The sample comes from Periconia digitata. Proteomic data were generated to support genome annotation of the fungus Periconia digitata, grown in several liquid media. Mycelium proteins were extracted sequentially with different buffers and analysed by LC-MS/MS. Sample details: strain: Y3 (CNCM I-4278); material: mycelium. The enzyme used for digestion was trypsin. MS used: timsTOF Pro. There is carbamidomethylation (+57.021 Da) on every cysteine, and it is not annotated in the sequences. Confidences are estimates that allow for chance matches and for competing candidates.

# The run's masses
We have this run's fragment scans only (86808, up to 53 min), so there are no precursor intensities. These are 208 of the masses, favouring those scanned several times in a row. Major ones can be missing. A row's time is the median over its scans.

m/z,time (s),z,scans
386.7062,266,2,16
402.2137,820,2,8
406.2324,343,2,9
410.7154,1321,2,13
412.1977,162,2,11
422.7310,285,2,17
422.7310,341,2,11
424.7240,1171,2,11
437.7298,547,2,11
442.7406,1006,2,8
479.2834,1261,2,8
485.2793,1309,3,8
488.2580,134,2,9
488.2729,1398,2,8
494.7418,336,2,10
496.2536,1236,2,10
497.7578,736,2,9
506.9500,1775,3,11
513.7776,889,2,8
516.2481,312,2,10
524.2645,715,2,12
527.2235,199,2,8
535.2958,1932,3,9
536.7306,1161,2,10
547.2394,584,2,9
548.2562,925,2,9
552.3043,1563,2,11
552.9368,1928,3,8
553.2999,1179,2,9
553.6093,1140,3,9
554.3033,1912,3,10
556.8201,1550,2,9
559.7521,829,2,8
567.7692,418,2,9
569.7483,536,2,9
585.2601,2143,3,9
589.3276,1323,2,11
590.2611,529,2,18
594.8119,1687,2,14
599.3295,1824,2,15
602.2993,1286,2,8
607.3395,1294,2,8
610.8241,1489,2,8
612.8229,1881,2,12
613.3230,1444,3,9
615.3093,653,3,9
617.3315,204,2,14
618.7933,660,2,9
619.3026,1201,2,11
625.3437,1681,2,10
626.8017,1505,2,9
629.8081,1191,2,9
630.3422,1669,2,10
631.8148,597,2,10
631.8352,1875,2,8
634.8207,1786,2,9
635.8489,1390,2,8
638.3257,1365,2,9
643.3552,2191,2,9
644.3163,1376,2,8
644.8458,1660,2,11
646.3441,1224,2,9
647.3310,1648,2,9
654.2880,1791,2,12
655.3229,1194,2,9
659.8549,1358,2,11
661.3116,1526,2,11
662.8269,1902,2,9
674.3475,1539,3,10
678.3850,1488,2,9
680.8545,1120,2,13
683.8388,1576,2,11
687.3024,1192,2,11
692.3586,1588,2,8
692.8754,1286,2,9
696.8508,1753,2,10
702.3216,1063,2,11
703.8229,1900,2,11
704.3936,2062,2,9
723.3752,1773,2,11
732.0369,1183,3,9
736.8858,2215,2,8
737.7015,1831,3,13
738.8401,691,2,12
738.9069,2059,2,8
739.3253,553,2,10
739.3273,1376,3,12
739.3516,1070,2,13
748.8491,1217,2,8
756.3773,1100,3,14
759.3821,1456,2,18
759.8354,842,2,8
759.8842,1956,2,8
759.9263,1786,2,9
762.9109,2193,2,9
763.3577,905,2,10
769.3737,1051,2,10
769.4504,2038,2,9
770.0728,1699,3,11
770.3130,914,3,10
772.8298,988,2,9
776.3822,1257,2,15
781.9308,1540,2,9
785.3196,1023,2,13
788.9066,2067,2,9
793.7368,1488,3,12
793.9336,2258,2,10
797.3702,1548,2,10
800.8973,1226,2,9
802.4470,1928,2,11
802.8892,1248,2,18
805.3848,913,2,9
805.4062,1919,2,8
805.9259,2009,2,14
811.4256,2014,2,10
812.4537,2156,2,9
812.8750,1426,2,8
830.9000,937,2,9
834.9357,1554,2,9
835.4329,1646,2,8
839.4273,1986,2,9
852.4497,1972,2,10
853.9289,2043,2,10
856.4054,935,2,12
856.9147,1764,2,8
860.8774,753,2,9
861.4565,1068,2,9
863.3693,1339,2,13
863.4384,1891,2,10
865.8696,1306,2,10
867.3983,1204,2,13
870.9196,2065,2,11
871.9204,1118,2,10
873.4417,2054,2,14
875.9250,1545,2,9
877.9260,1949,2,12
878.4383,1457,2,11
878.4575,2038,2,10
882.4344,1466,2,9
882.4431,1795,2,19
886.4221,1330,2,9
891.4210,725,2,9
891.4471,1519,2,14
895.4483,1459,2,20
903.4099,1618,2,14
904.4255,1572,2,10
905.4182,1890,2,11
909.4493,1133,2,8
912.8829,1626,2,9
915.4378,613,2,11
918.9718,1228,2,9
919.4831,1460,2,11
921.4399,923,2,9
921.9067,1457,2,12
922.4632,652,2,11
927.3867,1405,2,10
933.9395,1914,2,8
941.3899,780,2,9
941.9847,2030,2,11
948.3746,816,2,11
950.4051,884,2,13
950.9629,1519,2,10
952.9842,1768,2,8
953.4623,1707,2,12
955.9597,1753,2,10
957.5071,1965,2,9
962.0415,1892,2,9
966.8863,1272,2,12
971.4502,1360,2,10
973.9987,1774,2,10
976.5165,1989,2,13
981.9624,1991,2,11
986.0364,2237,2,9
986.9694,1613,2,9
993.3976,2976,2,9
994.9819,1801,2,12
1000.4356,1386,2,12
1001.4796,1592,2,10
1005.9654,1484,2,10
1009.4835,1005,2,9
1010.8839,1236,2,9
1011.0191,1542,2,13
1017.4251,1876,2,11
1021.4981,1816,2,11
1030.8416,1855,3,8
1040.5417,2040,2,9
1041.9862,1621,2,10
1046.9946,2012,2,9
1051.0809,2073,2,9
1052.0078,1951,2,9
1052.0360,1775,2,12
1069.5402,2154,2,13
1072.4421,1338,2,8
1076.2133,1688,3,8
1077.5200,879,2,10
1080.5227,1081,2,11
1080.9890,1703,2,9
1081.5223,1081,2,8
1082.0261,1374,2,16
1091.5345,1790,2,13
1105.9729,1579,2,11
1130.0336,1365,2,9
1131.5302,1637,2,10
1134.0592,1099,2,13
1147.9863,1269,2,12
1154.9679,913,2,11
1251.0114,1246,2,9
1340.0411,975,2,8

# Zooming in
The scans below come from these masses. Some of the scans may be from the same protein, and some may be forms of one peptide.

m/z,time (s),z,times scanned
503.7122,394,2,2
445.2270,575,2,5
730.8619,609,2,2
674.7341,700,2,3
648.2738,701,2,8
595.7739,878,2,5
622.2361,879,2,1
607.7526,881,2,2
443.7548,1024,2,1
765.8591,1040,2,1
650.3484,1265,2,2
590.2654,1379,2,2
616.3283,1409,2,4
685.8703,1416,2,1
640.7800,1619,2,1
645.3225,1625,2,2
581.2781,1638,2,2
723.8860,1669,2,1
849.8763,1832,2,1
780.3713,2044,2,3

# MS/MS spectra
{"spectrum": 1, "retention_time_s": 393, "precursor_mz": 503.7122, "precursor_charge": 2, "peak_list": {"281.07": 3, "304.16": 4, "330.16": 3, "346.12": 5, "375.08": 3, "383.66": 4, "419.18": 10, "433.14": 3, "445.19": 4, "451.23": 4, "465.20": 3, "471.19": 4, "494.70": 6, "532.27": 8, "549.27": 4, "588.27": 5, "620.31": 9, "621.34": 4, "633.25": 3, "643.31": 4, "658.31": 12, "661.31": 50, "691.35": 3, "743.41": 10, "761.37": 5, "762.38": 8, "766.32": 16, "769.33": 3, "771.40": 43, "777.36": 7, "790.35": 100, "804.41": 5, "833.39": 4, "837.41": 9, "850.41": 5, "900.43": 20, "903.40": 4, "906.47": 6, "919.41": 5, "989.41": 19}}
Candidates:
* SEEEIDER | firm
Fragment assignments: 304.16 [y2], 346.12 [b3], 419.18 [y3], 532.27 [y4], 643.31 [y5-H2O], 661.31 [y5], 790.35 [y6]

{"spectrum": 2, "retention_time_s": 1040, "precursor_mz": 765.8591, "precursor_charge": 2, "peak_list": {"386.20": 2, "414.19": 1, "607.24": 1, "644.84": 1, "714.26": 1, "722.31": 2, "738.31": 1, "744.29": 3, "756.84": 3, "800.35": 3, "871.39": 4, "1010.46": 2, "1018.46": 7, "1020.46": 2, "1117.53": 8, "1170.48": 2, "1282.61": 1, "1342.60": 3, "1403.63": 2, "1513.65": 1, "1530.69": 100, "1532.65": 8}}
Candidates:
* GADGIVFAEDHANSK | good
Fragment assignments: 386.20 [a5], 414.19 [b5], 800.35 [y7], 871.39 [y8], 1018.46 [y9], 1117.53 [y10]

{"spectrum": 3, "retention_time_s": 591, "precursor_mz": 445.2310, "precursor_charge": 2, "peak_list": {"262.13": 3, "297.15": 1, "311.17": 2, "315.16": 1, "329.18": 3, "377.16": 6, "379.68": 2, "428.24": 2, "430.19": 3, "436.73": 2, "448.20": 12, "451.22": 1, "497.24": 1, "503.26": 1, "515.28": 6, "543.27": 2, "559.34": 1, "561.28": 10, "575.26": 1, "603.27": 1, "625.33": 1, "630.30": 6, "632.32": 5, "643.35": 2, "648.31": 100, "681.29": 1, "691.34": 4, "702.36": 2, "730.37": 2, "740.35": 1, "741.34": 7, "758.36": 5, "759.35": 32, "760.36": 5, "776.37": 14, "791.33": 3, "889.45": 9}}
Candidates:
* LQSIADKD | firm
Fragment assignments: 262.13 [y2], 311.17 [b3-H2O], 315.16 [int(ADK)], 329.18 [b3], 377.16 [y3], 379.68 [y7-H2O^2], 430.19 [y4-H2O], 436.73 [precursor-NH3^2], 448.20 [y4], 543.27 [y5-H2O], 561.28 [y5], 630.30 [y6-H2O], 648.31 [y6], 758.36 [y7-H2O], 759.35 [y7-NH3], 776.37 [y7], 889.45 [precursor]

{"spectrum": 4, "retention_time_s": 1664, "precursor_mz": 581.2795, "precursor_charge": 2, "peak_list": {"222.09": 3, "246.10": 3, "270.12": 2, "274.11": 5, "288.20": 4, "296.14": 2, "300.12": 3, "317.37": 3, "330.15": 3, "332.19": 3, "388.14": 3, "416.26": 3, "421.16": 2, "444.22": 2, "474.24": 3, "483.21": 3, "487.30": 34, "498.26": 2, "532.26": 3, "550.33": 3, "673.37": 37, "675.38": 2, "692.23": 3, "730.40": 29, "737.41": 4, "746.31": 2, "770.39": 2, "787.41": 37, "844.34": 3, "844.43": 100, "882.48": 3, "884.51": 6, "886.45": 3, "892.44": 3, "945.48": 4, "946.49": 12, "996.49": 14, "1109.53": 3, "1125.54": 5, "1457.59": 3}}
Candidates:
* (+42.01)-SSTGGGWAQLR | firm
Fragment assignments: 246.10 [int(STG)], 300.12 [b3-H2O], 416.26 [y3], 487.30 [y4], 673.37 [y5], 730.40 [y6], 746.31 [b8], 770.39 [y7-NH3], 787.41 [y7], 844.43 [y8], 945.48 [y9]

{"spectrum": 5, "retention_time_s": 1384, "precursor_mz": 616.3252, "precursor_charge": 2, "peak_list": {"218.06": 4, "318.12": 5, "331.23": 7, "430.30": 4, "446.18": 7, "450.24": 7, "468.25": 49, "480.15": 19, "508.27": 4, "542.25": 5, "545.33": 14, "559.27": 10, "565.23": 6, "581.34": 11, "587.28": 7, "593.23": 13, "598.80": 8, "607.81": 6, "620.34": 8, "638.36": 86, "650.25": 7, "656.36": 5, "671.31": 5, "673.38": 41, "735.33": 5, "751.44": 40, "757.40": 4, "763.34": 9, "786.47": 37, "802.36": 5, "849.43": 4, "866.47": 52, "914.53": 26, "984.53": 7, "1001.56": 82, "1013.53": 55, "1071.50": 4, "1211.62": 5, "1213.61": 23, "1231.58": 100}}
Candidates:
* TESQLQDVLAK | firm
Fragment assignments: 318.12 [b3], 331.23 [y3], 430.30 [y4], 446.18 [b4], 542.25 [b5-NH3], 545.33 [y5], 559.27 [b5], 607.81 [precursor-NH3^2], 656.36 [y6-NH3], 673.38 [y6], 786.47 [y7], 802.36 [b7], 914.53 [y8], 984.53 [y9-NH3], 1001.56 [y9]

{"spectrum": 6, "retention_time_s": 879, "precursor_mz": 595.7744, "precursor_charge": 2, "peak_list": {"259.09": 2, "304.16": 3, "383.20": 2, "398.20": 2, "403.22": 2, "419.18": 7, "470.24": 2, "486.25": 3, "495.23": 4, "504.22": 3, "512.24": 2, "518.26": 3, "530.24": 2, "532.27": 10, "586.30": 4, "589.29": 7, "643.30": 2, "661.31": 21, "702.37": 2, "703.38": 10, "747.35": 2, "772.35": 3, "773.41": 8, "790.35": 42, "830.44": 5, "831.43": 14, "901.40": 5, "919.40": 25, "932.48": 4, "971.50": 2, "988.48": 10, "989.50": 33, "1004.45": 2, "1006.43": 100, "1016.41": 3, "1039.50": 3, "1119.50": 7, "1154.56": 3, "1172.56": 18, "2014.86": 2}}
Relative to scan 1, the neutral mass is about 184.12 Da heavier. Shared peaks include scan 1's y2, y3, y4, y5 and y6. Moved by the same mass: scan 1's b3 to 530.24 (b5 here).
Candidates:
* ALSEEEIDER | firm
Fragment assignments: 259.09 [int(EE)], 304.16 [y2], 383.20 [b4-H2O], 419.18 [y3], 512.24 [b5-H2O], 530.24 [b5], 532.27 [y4], 643.30 [y5-H2O], 661.31 [y5], 772.35 [y6-H2O], 790.35 [y6], 901.40 [y7-H2O], 919.40 [y7], 1006.43 [y8], 1119.50 [y9]

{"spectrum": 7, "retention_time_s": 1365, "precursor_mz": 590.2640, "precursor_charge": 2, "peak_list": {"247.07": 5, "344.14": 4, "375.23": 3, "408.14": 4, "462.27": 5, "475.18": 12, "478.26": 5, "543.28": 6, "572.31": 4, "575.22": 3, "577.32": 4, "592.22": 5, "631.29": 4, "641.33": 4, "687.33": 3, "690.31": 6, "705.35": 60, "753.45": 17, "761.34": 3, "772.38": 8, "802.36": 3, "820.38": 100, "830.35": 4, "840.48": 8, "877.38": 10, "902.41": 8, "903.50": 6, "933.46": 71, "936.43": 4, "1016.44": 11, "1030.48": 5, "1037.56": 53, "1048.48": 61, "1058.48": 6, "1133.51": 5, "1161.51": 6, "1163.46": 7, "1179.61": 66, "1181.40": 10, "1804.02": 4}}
Candidates:
* MDLDDAGSLSR | firm
Fragment assignments: 247.07 [b2], 344.14 [int(DLD)], 375.23 [y3], 462.27 [y4], 475.18 [b4], 572.31 [y6-H2O], 687.33 [y7-H2O], 705.35 [y7], 802.36 [y8-H2O], 820.38 [y8], 933.46 [y9], 1030.48 [y10-H2O], 1048.48 [y10]

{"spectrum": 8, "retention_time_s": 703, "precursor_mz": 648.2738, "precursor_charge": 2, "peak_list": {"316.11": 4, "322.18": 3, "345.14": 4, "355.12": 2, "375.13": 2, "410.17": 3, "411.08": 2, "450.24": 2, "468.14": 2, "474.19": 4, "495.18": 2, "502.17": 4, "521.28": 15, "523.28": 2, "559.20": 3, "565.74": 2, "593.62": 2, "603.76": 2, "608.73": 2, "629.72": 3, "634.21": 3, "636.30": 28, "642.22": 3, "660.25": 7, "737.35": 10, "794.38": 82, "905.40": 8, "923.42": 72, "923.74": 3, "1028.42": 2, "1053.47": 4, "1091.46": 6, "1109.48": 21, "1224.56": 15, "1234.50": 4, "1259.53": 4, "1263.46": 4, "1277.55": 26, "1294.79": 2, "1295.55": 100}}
Candidates:
* ADGEEGTDAQFR | firm
Fragment assignments: 316.11 [int(GEE)], 322.18 [y2], 345.14 [int(GTDA)], 355.12 [b4-H2O], 450.24 [y3], 502.17 [b5], 521.28 [y4], 559.20 [b6], 636.30 [y5], 660.25 [b7], 737.35 [y6], 794.38 [y7], 905.40 [y8-H2O], 923.42 [y8], 1091.46 [y10-H2O], 1109.48 [y10], 1295.55 [precursor]

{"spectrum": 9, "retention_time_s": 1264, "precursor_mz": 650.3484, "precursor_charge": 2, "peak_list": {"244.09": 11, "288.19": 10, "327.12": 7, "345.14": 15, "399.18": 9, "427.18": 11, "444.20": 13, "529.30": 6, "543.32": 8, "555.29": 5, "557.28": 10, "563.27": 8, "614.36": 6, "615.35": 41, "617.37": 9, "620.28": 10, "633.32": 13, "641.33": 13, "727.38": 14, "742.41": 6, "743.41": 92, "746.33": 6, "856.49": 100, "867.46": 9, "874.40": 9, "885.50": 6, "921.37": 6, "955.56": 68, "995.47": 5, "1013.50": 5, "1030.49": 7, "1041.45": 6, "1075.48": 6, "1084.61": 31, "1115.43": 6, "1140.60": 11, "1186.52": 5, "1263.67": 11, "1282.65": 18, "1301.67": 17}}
Candidates:
* TNEVLQNNVLR | firm
Fragment assignments: 244.09 [int(NE)], 345.14 [b3], 427.18 [b4-NH3], 444.20 [b4], 615.35 [y5], 743.41 [y6], 856.49 [y7], 955.56 [y8], 995.47 [b9-NH3], 1084.61 [y9]

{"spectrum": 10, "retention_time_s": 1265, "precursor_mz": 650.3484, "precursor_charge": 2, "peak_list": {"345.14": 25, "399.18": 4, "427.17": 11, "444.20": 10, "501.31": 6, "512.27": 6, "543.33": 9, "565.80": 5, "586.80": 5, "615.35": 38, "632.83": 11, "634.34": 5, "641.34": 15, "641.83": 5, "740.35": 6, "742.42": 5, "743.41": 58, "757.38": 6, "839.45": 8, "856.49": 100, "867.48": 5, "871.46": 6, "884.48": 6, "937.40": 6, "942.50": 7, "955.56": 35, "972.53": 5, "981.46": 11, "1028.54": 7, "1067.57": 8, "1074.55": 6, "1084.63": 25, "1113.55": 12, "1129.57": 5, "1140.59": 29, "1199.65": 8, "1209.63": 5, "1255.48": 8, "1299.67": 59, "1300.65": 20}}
The same precursor as scan 9 and at about the same time. Shared peaks include scan 9's b3, b4, y5, y6, y7 and y8.
Candidates:
* TNEVLQNNVLR | firm
Fragment assignments: 345.14 [b3], 427.17 [b4-NH3], 444.20 [b4], 501.31 [y4], 615.35 [y5], 641.34 [precursor-H2O^2], 641.83 [precursor-NH3^2], 743.41 [y6], 839.45 [y7-NH3], 856.49 [y7], 955.56 [y8], 1067.57 [y9-NH3]

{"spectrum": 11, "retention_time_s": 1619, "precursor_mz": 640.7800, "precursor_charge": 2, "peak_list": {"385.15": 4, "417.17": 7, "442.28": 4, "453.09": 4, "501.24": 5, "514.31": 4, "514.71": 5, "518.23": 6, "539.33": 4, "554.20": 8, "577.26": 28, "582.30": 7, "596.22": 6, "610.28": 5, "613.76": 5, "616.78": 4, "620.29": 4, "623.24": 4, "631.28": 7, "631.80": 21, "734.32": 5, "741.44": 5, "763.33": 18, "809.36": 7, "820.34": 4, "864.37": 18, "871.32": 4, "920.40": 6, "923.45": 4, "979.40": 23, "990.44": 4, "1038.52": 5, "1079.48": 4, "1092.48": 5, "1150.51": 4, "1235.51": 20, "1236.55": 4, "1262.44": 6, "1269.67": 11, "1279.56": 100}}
Candidates:
* MGLDTWSEADR | firm
Fragment assignments: 417.17 [b4], 518.23 [b5], 577.26 [y5], 763.33 [y6], 864.37 [y7], 979.40 [y8], 1092.48 [y9]

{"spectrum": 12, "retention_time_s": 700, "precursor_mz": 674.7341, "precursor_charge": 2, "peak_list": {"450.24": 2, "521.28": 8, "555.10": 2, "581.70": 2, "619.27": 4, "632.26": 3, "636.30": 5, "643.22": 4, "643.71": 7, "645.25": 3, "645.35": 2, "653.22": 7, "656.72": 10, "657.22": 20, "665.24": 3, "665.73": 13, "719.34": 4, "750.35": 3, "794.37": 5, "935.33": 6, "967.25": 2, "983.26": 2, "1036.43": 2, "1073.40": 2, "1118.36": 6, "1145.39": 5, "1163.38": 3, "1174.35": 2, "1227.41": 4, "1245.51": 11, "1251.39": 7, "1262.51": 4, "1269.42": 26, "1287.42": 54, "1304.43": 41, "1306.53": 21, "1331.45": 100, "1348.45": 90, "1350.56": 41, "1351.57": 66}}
Candidates:
* ADGEEGTDAQFR and an iron(III) ion in place of three protons (+52.911 Da), position not fixed by the fragments | tentative
Fragment assignments: 450.24 [y3], 521.28 [y4], 555.10 [b5], 619.27 [y5-NH3], 636.30 [y5], 665.73 [precursor-H2O^2], 719.34 [y6-H2O], 794.37 [y7], 1174.35 [b11], 1348.45 [precursor]

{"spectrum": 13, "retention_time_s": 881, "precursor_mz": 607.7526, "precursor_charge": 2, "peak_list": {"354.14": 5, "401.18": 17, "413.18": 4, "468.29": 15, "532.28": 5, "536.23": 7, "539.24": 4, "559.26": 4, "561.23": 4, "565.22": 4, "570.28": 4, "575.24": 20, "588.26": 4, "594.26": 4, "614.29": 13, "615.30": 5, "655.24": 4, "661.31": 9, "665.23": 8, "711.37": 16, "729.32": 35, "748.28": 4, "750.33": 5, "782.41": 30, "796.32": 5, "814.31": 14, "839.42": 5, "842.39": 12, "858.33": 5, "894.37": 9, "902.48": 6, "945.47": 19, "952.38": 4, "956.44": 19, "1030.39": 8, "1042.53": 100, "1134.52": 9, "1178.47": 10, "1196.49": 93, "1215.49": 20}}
Candidates:
* ALSEEEIDER + an aluminium ion in place of three protons (+23.958 Da) (site open) | tentative
Fragment assignments: 401.18 [y3-H2O], 532.28 [y4], 661.31 [y5], 665.23 [b6-H2O], 796.32 [b7], 814.31 [y6], 1030.39 [y8]

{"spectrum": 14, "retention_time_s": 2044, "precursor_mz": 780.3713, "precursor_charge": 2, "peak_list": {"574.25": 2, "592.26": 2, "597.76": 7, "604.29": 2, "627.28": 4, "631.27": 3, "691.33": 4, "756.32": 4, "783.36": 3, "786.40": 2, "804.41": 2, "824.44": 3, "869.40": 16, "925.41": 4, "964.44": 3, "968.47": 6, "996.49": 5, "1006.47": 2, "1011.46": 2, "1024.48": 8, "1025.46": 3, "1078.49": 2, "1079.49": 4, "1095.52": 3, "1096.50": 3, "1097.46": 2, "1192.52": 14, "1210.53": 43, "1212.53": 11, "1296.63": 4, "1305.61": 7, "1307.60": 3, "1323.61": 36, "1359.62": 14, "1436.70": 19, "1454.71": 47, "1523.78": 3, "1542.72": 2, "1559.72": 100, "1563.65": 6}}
Candidates:
* SIFDEVLEADEHR | firm
Fragment assignments: 574.25 [b5-H2O], 592.26 [b5], 597.76 [y10-H2O^2], 627.28 [y5], 691.33 [b6], 756.32 [y6], 786.40 [b7-H2O], 804.41 [b7], 869.40 [y7], 968.47 [y8], 1079.49 [y9-H2O], 1212.53 [y10], 1559.72 [precursor]

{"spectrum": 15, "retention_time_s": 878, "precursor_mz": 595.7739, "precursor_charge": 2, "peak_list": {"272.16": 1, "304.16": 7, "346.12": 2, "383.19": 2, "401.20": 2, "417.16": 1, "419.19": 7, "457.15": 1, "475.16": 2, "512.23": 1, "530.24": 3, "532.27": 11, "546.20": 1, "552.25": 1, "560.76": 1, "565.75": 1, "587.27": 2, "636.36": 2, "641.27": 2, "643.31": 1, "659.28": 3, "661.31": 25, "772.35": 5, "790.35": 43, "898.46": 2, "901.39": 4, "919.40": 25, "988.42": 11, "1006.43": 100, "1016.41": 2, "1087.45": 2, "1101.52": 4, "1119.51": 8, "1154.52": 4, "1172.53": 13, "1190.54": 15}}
Same precursor as scan 6 and at about the same time. Recurring here: that scan's y2, y3, y4, y5, y6, y7, y8 and y9.
Candidates:
* ALSEEEIDER | firm
Fragment assignments: 272.16 [b3], 304.16 [y2], 346.12 [int(SEE)], 383.19 [b4-H2O], 401.20 [b4], 419.19 [y3], 475.16 [int(SEEE)], 512.23 [b5-H2O], 530.24 [b5], 532.27 [y4], 587.27 [precursor-NH3^2], 641.27 [b6-H2O], 643.31 [y5-H2O], 659.28 [b6], 661.31 [y5], 772.35 [y6-H2O], 790.35 [y6], 901.39 [y7-H2O], 919.40 [y7], 988.42 [y8-H2O], 1006.43 [y8], 1101.52 [y9-H2O], 1119.51 [y9], 1190.54 [precursor]

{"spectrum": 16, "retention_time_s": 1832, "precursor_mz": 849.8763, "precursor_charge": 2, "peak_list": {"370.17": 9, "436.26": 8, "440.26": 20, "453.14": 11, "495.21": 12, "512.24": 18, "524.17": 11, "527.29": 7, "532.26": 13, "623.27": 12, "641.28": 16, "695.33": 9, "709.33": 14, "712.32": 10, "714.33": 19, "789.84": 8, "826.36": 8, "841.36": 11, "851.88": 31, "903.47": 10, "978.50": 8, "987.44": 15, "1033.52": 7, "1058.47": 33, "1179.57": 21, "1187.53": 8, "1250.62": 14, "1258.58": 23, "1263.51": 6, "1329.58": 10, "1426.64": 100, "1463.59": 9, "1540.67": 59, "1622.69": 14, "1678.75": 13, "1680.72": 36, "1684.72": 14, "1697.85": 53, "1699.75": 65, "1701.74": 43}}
Candidates:
* SANPAAEAEYYLDER | firm
Fragment assignments: 370.17 [b4], 495.21 [b6-NH3], 512.24 [b6], 532.26 [y4], 623.27 [b7-H2O], 641.28 [b7], 695.33 [y5], 712.32 [b8], 841.36 [b9], 987.44 [y7], 1058.47 [y8], 1187.53 [y9], 1329.58 [y11], 1426.64 [y12], 1540.67 [y13]

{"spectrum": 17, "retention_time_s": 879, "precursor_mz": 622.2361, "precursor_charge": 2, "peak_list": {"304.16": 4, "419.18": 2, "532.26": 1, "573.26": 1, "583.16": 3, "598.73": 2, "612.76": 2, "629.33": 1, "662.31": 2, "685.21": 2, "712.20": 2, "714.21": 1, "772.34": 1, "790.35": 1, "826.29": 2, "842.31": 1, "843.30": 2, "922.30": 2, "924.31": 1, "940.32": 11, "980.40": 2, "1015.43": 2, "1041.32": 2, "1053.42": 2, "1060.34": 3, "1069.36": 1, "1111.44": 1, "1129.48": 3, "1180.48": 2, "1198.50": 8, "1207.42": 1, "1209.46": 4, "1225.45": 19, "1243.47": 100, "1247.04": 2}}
Against scan 6, this peptide measures about 52.92 Da heavier. The peaks in common include that scan's y2, y3, y4 and y6. Shifted by that mass: scan 6's b5 to 583.16.
Candidates:
* ALSEEEIDER and an iron(III) ion in place of three protons (+52.911 Da), position not fixed by the fragments | good
Fragment assignments: 304.16 [y2], 419.18 [y3], 532.26 [y4], 583.16 [b5], 712.20 [b6], 772.34 [y6-H2O], 790.35 [y6], 922.30 [b8-H2O], 940.32 [b8], 1041.32 [y8-H2O], 1069.36 [b9]

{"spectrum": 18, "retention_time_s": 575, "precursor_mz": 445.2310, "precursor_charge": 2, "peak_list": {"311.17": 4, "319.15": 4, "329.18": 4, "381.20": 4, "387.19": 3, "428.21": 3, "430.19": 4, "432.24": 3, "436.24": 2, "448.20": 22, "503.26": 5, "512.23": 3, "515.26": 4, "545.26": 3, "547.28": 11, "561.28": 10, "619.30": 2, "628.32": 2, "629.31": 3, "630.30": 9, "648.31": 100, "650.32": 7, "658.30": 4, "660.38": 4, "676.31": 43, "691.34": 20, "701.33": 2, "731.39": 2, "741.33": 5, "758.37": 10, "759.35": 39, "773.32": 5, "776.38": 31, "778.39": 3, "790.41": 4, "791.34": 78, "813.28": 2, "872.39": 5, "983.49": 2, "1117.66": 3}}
Same precursor as scan 3 and at about the same time. The peaks in common include scan 3's b3, y4, y5, y6 and y7.
Candidates:
* LQSIADKD | firm
Fragment assignments: 311.17 [b3-H2O], 329.18 [b3], 387.19 [int(SIAD)], 430.19 [y4-H2O], 448.20 [y4], 561.28 [y5], 628.32 [b6], 630.30 [y6-H2O], 648.31 [y6], 758.37 [y7-H2O], 759.35 [y7-NH3], 776.38 [y7]

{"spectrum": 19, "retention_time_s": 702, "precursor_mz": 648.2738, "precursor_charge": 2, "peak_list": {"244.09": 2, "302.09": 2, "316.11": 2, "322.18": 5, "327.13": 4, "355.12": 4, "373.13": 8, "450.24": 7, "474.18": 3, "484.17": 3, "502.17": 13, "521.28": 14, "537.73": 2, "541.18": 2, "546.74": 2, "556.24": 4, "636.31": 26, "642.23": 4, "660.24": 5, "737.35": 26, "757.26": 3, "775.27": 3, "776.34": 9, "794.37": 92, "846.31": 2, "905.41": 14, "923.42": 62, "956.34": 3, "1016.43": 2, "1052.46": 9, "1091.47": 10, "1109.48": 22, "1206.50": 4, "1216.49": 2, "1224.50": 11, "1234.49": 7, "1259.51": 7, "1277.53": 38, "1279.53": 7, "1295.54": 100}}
The same precursor as scan 8 and at about the same time. Recurring here: scan 8's y2, y3, y4, y5, y6, y7, y8 and y10.
Candidates:
* ADGEEGTDAQFR | firm
Fragment assignments: 244.09 [b3], 316.11 [int(GEE)], 322.18 [y2], 355.12 [b4-H2O], 373.13 [b4], 450.24 [y3], 474.18 [a5], 484.17 [b5-H2O], 502.17 [b5], 521.28 [y4], 541.18 [b6-H2O], 636.31 [y5], 642.23 [b7-H2O], 660.24 [b7], 737.35 [y6], 757.26 [b8-H2O], 775.27 [b8], 794.37 [y7], 846.31 [b9], 905.41 [y8-H2O], 923.42 [y8], 1052.46 [y9], 1091.47 [y10-H2O], 1109.48 [y10], 1206.50 [y11-H2O], 1224.50 [y11], 1295.54 [precursor]

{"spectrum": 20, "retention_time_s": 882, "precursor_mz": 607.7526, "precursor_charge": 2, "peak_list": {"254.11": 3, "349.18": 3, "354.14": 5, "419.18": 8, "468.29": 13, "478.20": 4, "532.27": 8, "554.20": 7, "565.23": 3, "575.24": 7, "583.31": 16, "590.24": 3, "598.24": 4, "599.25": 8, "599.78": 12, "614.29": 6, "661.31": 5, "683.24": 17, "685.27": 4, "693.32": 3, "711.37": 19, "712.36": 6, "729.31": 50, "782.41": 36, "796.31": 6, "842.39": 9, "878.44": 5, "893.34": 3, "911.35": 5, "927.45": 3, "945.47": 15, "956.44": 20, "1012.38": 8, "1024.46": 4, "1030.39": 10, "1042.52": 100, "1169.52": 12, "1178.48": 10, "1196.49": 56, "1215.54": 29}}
Candidates:
* ALSEEEIDER + an aluminium ion in place of three protons (+23.958 Da) (site open) | tentative
Fragment assignments: 419.18 [y3], 532.27 [y4], 554.20 [b5], 599.25 [precursor-NH3^2], 661.31 [y5], 683.24 [b6], 893.34 [b8-H2O], 911.35 [b8], 1012.38 [y8-H2O], 1030.39 [y8]

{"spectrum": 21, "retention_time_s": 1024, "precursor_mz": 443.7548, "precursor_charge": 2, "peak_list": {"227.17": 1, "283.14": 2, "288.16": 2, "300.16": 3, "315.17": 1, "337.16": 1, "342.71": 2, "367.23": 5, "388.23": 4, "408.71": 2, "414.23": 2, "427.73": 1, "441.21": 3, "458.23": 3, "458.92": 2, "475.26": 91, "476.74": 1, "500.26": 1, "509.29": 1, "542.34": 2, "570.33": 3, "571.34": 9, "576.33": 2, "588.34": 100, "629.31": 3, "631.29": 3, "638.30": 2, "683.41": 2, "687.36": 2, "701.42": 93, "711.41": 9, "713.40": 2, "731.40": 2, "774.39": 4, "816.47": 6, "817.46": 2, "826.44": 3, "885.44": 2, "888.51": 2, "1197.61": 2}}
Candidates:
* ANLLSNVR | firm
Fragment assignments: 315.17 [int(LSN)], 388.23 [y3], 458.23 [y4-NH3], 475.26 [y4], 570.33 [y5-H2O], 588.34 [y5], 683.41 [y6-H2O], 701.42 [y6]

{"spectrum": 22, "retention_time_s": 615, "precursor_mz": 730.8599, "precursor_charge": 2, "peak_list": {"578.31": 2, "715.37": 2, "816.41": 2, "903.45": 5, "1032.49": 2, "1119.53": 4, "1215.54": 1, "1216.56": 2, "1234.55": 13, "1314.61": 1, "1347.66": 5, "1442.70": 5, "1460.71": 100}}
Candidates:
* LLDSESTHSSSAVK | firm
Fragment assignments: 578.31 [y6], 715.37 [y7], 816.41 [y8], 903.45 [y9], 1032.49 [y10], 1119.53 [y11], 1215.54 [b12], 1234.55 [y12], 1314.61 [b13], 1460.71 [precursor]

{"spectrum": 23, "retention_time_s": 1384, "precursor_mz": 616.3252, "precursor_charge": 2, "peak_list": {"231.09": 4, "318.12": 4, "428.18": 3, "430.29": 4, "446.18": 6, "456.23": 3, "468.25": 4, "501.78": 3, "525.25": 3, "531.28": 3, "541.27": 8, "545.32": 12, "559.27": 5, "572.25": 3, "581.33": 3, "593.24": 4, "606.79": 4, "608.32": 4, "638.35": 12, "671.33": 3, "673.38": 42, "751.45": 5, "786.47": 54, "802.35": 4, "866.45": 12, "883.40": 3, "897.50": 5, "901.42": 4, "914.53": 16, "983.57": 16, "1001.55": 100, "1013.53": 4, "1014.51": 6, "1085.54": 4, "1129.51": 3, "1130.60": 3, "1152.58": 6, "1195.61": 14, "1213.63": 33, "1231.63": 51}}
The same precursor as scan 5 and at about the same time. The peaks in common include that scan's b4, b5, b7, y5, y6, y7, y8 and y9.
Candidates:
* TESQLQDVLAK | firm
Fragment assignments: 318.12 [b3], 428.18 [b4-H2O], 446.18 [b4], 531.28 [a5], 545.32 [y5], 559.27 [b5], 673.38 [y6], 786.47 [y7], 802.35 [b7], 883.40 [b8-H2O], 897.50 [y8-NH3], 901.42 [b8], 914.53 [y8], 1001.55 [y9], 1014.51 [b9], 1085.54 [b10], 1130.60 [y10]

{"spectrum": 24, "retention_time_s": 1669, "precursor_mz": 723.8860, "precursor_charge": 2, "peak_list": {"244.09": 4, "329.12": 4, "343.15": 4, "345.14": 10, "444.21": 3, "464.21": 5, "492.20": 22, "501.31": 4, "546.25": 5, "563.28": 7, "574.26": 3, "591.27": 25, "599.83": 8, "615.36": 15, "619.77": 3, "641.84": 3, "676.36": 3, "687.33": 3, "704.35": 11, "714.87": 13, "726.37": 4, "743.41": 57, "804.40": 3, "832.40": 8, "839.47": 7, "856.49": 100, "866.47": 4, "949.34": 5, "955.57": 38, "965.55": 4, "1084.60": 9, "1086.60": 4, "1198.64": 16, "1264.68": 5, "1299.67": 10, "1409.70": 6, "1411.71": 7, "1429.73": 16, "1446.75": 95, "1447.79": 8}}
Against scan 9, the neutral mass is about 147.08 Da heavier. Recurring here: that scan's y5, y6, y7, y8 and y9. Shifted by that mass: scan 9's b3 to 492.20 (b4 here), b4 to 591.27 (b5 here).
Candidates:
* FTNEVLQNNVLR | firm
Fragment assignments: 244.09 [int(NE)], 343.15 [int(NEV)], 444.21 [int(TNEV)], 464.21 [a4], 492.20 [b4], 501.31 [y4], 563.28 [a5], 591.27 [b5], 599.83 [y10^2], 615.36 [y5], 641.84 [y11-NH3^2], 676.36 [a6], 687.33 [b6-NH3], 704.35 [b6], 714.87 [precursor-H2O^2], 726.37 [y6-NH3], 743.41 [y6], 832.40 [b7], 839.47 [y7-NH3], 856.49 [y7], 955.57 [y8], 1084.60 [y9], 1198.64 [y10], 1299.67 [y11], 1446.75 [precursor]

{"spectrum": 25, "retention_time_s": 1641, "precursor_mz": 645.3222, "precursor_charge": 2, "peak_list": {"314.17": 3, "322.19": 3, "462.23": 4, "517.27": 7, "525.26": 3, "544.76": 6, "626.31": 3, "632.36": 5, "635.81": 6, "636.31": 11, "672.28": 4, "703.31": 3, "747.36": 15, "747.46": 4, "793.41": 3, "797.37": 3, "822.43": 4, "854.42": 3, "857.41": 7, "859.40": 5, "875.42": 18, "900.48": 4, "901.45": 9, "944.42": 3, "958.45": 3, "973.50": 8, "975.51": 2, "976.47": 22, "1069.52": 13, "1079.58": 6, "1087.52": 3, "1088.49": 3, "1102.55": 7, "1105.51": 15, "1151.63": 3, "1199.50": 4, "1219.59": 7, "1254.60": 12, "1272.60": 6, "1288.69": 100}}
Candidates:
* ALETQTETLFH | firm
Fragment assignments: 314.17 [b3], 517.27 [y4], 525.26 [b5-H2O], 626.31 [b6-H2O], 636.31 [precursor-H2O^2], 747.36 [y6], 857.41 [y7-H2O], 875.42 [y7], 958.45 [y8-H2O], 976.47 [y8], 1088.49 [y9-NH3], 1105.51 [y9]

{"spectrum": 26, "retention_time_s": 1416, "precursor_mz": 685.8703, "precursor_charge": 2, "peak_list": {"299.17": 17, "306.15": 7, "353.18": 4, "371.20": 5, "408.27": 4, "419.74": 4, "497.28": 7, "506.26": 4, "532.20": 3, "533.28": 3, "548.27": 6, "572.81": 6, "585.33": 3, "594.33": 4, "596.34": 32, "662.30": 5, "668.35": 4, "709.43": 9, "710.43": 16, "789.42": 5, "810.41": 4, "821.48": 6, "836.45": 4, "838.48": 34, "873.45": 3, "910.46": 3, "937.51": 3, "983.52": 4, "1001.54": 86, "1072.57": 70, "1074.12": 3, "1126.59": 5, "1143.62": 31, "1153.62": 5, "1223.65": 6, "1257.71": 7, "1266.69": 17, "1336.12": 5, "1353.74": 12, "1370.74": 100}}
Candidates:
* NLAAYEIVNVHK | firm
Fragment assignments: 299.17 [b3], 353.18 [b4-NH3], 419.74 [y7^2], 497.28 [y4], 533.28 [b5], 596.34 [y5], 662.30 [b6], 709.43 [y6], 838.48 [y7], 983.52 [y8-H2O], 1001.54 [y8], 1072.57 [y9], 1126.59 [y10-NH3], 1143.62 [y10], 1370.74 [precursor]

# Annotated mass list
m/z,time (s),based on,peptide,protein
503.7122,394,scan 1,SEEEIDER,Proteasome alpha-type subunits domain-containing protein (A0A9W4UE19)
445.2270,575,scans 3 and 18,LQSIADKD,Proteasome alpha-type subunits domain-containing protein (A0A9W4UE19)
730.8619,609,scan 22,LLDSESTHSSSAVK,Golgi SNAP receptor complex member 1 (A0A9W4XGF5)
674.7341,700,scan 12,ADGEEGTDAQFR with an iron(III) ion in place of three protons (+52.911 Da); the site is not settled (only a guess),"Proteasome alpha-type subunits domain-containing protein (A0A9W4UE19), if the peptide is right"
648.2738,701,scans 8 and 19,ADGEEGTDAQFR,Proteasome alpha-type subunits domain-containing protein (A0A9W4UE19)
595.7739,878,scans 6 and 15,ALSEEEIDER,Proteasome alpha-type subunits domain-containing protein (A0A9W4UE19)
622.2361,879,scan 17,"ALSEEEIDER and an iron(III) ion in place of three protons (+52.911 Da), position not fixed by the fragments",Proteasome alpha-type subunits domain-containing protein (A0A9W4UE19)
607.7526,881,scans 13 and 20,ALSEEEIDER with an aluminium ion in place of three protons (+23.958 Da) (unlocalised) (only a guess),"Proteasome alpha-type subunits domain-containing protein (A0A9W4UE19), if the peptide is right"
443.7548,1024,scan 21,ANLLSNVR,Golgi SNAP receptor complex member 1 (A0A9W4XGF5)
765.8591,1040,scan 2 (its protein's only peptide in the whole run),GADGIVFAEDHANSK,N-acetyltransferase domain-containing protein (A0A9W4UAX9) (rests on one peptide)
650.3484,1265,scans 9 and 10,TNEVLQNNVLR,Vacuolar calcium ion transporter (A0A9W4UIW1)
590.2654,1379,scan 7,MDLDDAGSLSR,Uncharacterized protein (A0A9W4XRR0)
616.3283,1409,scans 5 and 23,TESQLQDVLAK,Golgi SNAP receptor complex member 1 (A0A9W4XGF5)
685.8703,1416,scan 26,NLAAYEIVNVHK,Uncharacterized protein (A0A9W4XRR0)
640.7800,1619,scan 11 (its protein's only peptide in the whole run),MGLDTWSEADR,DUF4484 domain-containing protein (A0A9W4XQ65) (rests on one peptide)
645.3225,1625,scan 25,ALETQTETLFH,Golgi SNAP receptor complex member 1 (A0A9W4XGF5)
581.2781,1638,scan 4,(+42.01)-SSTGGGWAQLR,Golgi SNAP receptor complex member 1 (A0A9W4XGF5)
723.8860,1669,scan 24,FTNEVLQNNVLR,Vacuolar calcium ion transporter (A0A9W4UIW1)
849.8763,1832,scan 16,SANPAAEAEYYLDER,Golgi SNAP receptor complex member 1 (A0A9W4XGF5)
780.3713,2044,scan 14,SIFDEVLEADEHR,Vacuolar calcium ion transporter (A0A9W4UIW1)

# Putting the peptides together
- Scans 1, 3, 6, 8, 15, 17, 18 and 19: 4 peptides of Proteasome alpha-type subunits domain-containing protein (PDIGIT_LOCUS7254, A0A9W4UE19). These scans cover residues 319-348 of its 348 residues. Scans 12, 13 and 20 may belong here too.
- Scans 4, 5, 16, 21, 22, 23 and 25: 6 peptides of Golgi SNAP receptor complex member 1 (PDIGIT_LOCUS643, A0A9W4XGF5). These scans cover residues 2-12, 17-27, 49-59, 70-83, 115-122 and 130-144 of its 225 residues.
- Scans 7 and 26: 2 peptides of Uncharacterized protein (PDIGIT_LOCUS3391, A0A9W4XRR0). These scans cover residues 104-115 and 177-187 of its 1034 residues.
- Scans 9, 10, 14 and 24: 3 peptides of Vacuolar calcium ion transporter (PDIGIT_LOCUS9241, A0A9W4UIW1). These scans cover residues 219-230 and 256-268 of its 447 residues.